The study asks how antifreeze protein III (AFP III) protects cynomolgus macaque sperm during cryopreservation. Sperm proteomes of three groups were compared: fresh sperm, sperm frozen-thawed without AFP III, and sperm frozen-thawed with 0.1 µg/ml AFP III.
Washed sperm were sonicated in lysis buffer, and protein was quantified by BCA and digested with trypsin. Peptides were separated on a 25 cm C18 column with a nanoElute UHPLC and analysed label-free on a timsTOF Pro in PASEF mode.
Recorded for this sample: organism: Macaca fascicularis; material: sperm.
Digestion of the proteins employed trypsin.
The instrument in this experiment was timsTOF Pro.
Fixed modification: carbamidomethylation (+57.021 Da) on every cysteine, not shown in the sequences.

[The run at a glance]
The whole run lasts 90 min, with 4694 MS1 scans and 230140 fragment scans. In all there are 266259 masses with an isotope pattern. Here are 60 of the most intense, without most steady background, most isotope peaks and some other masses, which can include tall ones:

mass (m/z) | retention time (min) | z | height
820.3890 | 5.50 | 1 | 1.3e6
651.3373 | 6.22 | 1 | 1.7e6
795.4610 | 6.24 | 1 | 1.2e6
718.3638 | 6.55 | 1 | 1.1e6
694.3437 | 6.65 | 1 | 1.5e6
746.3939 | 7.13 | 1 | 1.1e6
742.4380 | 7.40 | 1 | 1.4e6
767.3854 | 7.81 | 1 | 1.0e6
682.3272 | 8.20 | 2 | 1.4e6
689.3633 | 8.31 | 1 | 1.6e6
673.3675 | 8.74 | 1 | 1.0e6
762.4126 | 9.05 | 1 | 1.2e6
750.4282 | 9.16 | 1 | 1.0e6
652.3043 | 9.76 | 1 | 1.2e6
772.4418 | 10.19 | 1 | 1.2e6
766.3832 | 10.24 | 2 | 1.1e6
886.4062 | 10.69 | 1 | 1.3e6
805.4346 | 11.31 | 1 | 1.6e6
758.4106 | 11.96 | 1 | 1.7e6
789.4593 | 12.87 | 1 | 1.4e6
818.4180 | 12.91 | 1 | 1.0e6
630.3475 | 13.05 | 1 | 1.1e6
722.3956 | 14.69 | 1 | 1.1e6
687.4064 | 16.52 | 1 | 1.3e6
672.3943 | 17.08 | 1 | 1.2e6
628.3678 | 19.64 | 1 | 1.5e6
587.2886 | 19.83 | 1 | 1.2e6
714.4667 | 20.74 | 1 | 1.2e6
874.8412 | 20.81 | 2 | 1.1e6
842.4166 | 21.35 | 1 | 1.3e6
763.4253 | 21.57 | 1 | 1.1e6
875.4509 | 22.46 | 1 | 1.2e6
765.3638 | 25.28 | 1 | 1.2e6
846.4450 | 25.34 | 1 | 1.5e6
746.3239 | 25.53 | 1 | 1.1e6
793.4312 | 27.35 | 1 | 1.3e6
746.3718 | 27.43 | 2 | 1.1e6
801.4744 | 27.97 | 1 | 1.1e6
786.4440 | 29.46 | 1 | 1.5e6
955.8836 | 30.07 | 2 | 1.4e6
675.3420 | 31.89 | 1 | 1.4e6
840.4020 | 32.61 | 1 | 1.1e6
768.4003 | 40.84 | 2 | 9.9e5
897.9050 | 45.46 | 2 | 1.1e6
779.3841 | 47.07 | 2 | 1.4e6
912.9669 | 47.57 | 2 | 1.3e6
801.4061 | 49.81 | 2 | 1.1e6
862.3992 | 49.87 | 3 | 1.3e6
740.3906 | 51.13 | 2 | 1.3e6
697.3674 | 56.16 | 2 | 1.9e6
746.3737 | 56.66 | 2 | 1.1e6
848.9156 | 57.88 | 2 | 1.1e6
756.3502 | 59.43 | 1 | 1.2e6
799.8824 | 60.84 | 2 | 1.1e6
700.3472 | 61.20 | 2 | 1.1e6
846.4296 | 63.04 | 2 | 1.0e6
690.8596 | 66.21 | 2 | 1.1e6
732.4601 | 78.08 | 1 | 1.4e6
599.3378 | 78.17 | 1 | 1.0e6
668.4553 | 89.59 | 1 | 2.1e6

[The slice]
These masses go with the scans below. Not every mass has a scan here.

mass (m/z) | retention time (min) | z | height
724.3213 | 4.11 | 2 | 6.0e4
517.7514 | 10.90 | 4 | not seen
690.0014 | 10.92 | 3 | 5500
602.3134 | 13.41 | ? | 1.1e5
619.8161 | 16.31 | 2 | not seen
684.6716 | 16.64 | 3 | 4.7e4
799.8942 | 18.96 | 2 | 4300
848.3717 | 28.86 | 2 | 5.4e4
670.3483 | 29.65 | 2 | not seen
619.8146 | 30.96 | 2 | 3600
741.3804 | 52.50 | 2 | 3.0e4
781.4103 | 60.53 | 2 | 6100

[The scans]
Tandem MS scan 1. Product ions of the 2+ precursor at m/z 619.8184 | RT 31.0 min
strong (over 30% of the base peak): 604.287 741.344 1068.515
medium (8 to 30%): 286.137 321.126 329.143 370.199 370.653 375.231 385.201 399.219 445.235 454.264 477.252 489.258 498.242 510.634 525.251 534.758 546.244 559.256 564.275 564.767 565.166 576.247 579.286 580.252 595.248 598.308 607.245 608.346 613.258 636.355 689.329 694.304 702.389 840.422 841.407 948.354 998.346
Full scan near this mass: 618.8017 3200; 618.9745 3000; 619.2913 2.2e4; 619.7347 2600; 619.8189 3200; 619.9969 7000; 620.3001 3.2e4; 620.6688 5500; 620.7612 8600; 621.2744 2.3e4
Call: GIDLVHDNVEK 0.99
Peak annotations:
y4 489.26
y5 +D 604.29
y6 +H 741.34
y7 +V 840.42
y8++ +L 477.25
y9 +D 1068.52
y9++ 534.76
b3 +GID 286.14
b4 +L 399.22
DNV internal 329.14

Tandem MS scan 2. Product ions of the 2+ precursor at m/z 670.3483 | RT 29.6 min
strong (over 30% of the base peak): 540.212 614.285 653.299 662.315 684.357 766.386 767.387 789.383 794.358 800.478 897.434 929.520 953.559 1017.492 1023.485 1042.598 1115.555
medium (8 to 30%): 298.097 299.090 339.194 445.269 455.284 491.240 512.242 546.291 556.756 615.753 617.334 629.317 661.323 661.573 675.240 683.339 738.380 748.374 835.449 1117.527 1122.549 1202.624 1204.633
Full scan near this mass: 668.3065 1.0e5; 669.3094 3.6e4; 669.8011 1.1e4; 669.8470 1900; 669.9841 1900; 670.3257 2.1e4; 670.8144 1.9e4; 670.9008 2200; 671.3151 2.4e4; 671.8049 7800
Call: HCLELIEQVAK 0.99
Peak annotations:
y4 445.27
y7 +LIE 800.48
y8 +E 929.52
y9 +L 1042.60
y10 +C 1202.62
b2 +HC 298.10
b4 +LE 540.21
b5 +L 653.30
b6 +I 766.39
b8 +EQ 1023.49
b8++ 512.24
b9 +V 1122.55
b6-H2O 748.37

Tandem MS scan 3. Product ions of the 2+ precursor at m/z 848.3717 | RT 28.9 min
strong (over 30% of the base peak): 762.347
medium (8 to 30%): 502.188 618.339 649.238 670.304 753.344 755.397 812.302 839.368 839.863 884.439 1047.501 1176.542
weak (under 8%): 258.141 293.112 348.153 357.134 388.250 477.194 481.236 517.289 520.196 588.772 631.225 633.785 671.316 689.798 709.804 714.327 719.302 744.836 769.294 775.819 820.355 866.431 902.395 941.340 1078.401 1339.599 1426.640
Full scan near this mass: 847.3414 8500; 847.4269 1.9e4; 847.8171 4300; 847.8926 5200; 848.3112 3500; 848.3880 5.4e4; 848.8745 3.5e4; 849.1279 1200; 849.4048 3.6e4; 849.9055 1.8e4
Call: GDPSYEYEHTELQK 0.99
Peak annotations:
y3 +LQK 388.25
y4 +E 517.29
y5 +T 618.34
y6 +H 755.40
y7 +E 884.44
y8 +Y 1047.50
y9 +E 1176.54
y9++ 588.77
y10 +Y 1339.60
y10++ 670.30
y11 +S 1426.64
y12++ +P 762.35
b4 357.13
b5 +Y 520.20
b6 +E 649.24
b7 +Y 812.30
b8 +E 941.34
b9 +H 1078.40
y2-NH3 258.14
y7-H2O 866.43
y12-H2O++ 753.34
b5-H2O 502.19
b6-H2O 631.23
prec-H2O++ 839.37
prec-NH3++ 839.86
YE internal 293.11
PSY internal 348.15
PSYE internal 477.19
HTEL internal 481.24
PSYEYE internal 769.29

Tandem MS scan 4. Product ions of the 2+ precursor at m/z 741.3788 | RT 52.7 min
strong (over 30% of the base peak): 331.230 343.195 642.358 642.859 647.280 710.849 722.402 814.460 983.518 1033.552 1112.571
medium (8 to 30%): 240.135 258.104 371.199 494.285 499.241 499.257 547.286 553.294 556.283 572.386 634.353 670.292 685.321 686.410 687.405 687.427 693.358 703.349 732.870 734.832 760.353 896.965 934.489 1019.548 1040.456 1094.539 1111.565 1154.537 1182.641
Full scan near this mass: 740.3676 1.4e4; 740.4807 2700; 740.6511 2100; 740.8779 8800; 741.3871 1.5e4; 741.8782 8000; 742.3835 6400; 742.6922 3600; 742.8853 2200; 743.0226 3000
Call: AEGIQNFDIYAIK 0.75
Peak annotations:
y3 +AIK 331.23
y4 +Y 494.29
y6 +DI 722.40
y8 +NF 983.52
y9 +Q 1111.57
y9++ 556.28
b3 +AEG 258.10
b4 +I 371.20
b5 +Q 499.26
b7 +NF 760.35
y9-NH3 1094.54
y9-H2O++ 547.29
a4 343.20
prec-NH3++ 732.87

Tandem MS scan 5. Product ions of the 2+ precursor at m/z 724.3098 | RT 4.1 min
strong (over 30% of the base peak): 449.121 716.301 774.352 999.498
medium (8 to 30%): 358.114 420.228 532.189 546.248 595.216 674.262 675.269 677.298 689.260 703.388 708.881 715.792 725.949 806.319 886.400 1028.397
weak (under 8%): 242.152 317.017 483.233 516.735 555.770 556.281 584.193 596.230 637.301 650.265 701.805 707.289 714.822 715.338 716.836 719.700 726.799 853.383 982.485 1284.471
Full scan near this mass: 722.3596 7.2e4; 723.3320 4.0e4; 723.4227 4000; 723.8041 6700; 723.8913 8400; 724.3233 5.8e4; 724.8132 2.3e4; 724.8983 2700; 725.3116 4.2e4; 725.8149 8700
Call: CCQPKPPCCIK 0.75
Peak annotations:
y5 677.30
y6 +P 774.35
y8 +PK 999.50
b3 +CCQ 449.12
b5 +PK 674.26
b8 +PPC 1028.40
y9-NH3++ 555.77
b10-NH3 1284.47
prec-NH3++ 715.79
KPPC internal 483.23

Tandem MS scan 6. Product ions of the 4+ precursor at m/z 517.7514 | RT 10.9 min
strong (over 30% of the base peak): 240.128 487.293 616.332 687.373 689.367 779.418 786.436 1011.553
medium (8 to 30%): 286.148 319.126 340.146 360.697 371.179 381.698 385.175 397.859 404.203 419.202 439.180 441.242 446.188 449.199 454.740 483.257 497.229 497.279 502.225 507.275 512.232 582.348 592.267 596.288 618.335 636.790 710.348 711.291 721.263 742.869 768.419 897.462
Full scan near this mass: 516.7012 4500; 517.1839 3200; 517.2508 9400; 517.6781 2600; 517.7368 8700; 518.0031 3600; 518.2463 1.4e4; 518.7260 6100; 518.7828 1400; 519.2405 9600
Call: AM[+15.9949]EVESHEKPQVAEALQR 0.90
Peak annotations:
y4 487.29
y5 +E 616.33
y6 +A 687.37
y7 +V 786.44
y9 +PQ 1011.55
y2-NH3 286.15
y7-H2O 768.42
y8-NH3 897.46
y9-H2O++ 497.28
b5-CH4SO 512.23

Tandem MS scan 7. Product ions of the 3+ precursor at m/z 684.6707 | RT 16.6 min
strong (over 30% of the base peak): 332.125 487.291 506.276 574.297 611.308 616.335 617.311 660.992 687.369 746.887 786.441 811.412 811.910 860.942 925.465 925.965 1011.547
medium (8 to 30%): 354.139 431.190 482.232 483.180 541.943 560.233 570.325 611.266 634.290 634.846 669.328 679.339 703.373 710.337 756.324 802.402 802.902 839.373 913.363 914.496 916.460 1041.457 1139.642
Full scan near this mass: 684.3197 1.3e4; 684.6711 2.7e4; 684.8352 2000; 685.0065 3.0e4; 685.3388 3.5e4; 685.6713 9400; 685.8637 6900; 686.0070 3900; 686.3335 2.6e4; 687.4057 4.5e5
Compared with scan 6, the neutral mass is about 15.99 Da lighter. Shared peaks include scan 6's y4, y5, y6, y7 and y9.
Call: AMEVESHEKPQVAEALQR 0.99
Peak annotations:
y4 487.29
y5 +E 616.34
y6 +A 687.37
y7 +V 786.44
y8 +Q 914.50
y9 +P 1011.55
y9++ 506.28
y10 +K 1139.64
y10++ 570.33
y11++ +E 634.85
y12++ +H 703.37
y13++ +S 746.89
y14++ +E 811.41
y15++ +V 860.94
y15+++ 574.30
y16++ +E 925.47
y16+++ 617.31
y17+++ +M 660.99
b3 +AME 332.13
b4 +V 431.19
b5 +E 560.23
b8 +SHE 913.36
b9 +K 1041.46
y14-H2O++ 802.40
y14-NH3++ 802.90
y16-H2O++ 916.46
ESH internal 354.14
SHEK internal 482.23
ESHE internal 483.18
y14++ iso1 811.91
y16++ iso1 925.97

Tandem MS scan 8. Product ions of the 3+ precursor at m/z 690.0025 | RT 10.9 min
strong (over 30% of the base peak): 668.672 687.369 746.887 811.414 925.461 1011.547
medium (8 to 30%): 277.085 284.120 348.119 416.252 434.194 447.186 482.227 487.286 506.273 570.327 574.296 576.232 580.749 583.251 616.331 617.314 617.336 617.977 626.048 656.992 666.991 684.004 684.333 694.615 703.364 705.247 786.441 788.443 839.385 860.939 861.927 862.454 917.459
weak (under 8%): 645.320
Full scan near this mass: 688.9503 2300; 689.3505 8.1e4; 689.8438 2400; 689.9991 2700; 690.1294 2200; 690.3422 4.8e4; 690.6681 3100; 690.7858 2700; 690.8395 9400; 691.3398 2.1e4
Same neutral mass as scan 6, at another charge and at about the same time. Recurring here: scan 6's y4, y5, y6, y7 and y9.
Call: AM[+15.9949]EVESHEKPQVAEALQR 0.99
Peak annotations:
y3 +LQR 416.25
y4 +A 487.29
y5 +E 616.33
y6 +A 687.37
y7 +V 786.44
y9 +PQ 1011.55
y9++ 506.27
y10++ +K 570.33
y12++ +HE 703.36
y13++ +S 746.89
y14++ +E 811.41
y15++ +V 860.94
y15+++ 574.30
y16++ +E 925.46
y16+++ 617.31
b3 +AM[+15.9949]E 348.12
b4 +V 447.19
b5 +E 576.23
b3-CH4SO 284.12
prec-CH4SO+++ 668.67
prec-H2O+++ 684.00
prec-NH3+++ 684.33
M[+15.9949]E internal 277.09
SHEK internal 482.23

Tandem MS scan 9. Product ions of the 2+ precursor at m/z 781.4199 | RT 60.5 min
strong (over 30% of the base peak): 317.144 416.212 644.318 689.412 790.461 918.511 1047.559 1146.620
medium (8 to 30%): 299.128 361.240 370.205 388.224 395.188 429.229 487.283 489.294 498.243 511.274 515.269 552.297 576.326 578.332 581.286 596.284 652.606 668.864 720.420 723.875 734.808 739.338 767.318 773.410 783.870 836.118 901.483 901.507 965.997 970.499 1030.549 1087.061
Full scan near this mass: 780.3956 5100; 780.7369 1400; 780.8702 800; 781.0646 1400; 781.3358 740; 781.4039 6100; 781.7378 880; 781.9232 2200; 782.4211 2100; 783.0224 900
Call: TTNVVEQTLSQLTK 0.99
Peak annotations:
y3 +LTK 361.24
y4 +Q 489.29
y5 +S 576.33
y6 +L 689.41
y7 +T 790.46
y8 +Q 918.51
y9 +E 1047.56
y10 +V 1146.62
b3 +TTN 317.14
b4 +V 416.21
b5 +V 515.27
b6 +E 644.32
y8-NH3 901.51
y9-NH3 1030.55
b3-H2O 299.13
b5-NH3 498.24
a5 487.28

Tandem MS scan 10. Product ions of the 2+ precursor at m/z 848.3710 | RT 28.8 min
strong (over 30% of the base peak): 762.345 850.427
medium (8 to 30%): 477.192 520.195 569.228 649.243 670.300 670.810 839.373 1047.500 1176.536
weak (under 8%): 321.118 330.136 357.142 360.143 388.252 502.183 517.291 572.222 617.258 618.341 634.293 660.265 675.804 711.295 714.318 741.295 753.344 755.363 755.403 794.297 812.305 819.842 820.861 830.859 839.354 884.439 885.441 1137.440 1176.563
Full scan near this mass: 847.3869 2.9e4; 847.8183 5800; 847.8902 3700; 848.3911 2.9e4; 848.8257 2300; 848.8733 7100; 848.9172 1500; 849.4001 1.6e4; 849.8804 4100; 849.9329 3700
Same precursor as scan 3 and at about the same time. Recurring here: scan 3's y4, y5, y6, y7, y8, y9, y10++ and y12++.
Call: GDPSYEYEHTELQK 0.99
Peak annotations:
y3 +LQK 388.25
y4 +E 517.29
y5 +T 618.34
y6 +H 755.40
y7 +E 884.44
y8 +Y 1047.50
y9 +E 1176.56
y10++ +Y 670.30
y12++ +PS 762.35
b4 357.14
b5 +Y 520.20
b6 +E 649.24
b7 +Y 812.31
b12++ 711.30
y12-H2O++ 753.34
b5-H2O 502.18
b7-H2O 794.30
prec-H2O++ 839.37
PSYE internal 477.19
y7 iso1 885.44

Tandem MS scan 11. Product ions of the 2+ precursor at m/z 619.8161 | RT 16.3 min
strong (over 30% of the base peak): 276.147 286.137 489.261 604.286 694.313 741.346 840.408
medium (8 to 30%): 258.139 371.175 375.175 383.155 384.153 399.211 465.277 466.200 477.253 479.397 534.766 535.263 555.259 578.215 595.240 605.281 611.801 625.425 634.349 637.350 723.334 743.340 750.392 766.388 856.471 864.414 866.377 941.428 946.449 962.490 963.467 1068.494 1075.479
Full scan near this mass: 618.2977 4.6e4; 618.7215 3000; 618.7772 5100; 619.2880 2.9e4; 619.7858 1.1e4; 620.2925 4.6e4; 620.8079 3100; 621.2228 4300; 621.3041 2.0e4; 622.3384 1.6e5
Same precursor as scan 1, but 15 min earlier. Recurring here: that scan's b3, y4, y5, y6, y7, y8++ and y9++.
Call: GIDLVHDNVEK 0.99
Peak annotations:
y4 489.26
y5 +D 604.29
y6 +H 741.35
y6++ 371.18
y7 +V 840.41
y8++ +L 477.25
y9++ +D 534.77
b3 +GID 286.14
b8 864.41
b9 +V 963.47
y6-H2O 723.33
b9-NH3 946.45
b10-NH3 1075.48
a3 258.14
VHDN internal 466.20

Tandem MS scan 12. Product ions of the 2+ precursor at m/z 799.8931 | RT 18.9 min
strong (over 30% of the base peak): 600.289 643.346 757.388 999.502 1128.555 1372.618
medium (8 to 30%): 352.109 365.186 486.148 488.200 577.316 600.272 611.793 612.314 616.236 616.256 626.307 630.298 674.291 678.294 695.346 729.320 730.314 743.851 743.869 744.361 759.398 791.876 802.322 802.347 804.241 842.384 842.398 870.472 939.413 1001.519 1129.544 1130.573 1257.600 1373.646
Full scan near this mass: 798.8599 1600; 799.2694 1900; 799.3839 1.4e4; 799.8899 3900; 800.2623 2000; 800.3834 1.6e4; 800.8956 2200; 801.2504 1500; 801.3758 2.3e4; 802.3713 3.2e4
Call: IIDEEELNPENKR 0.99
Peak annotations:
y5 643.35
y6 +N 757.39
y7 +L 870.47
y8 +E 999.50
y9 +E 1128.56
y10 +E 1257.60
y11 +D 1372.62
b5 600.29
b6 +E 729.32
b7 +L 842.40
y11-NH3++ 678.29
b8-NH3 939.41

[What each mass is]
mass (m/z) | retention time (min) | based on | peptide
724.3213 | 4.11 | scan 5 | CCQPKPPCCIK (uncertain)
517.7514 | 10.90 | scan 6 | AM[+15.9949]EVESHEKPQVAEALQR
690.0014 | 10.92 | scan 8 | AM[+15.9949]EVESHEKPQVAEALQR
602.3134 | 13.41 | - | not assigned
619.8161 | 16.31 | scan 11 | GIDLVHDNVEK
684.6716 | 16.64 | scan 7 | AMEVESHEKPQVAEALQR
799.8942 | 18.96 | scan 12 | IIDEEELNPENKR
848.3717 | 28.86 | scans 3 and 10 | GDPSYEYEHTELQK
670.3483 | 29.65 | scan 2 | HCLELIEQVAK
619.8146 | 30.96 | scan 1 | GIDLVHDNVEK
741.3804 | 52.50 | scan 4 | AEGIQNFDIYAIK (uncertain)
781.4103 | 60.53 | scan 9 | TTNVVEQTLSQLTK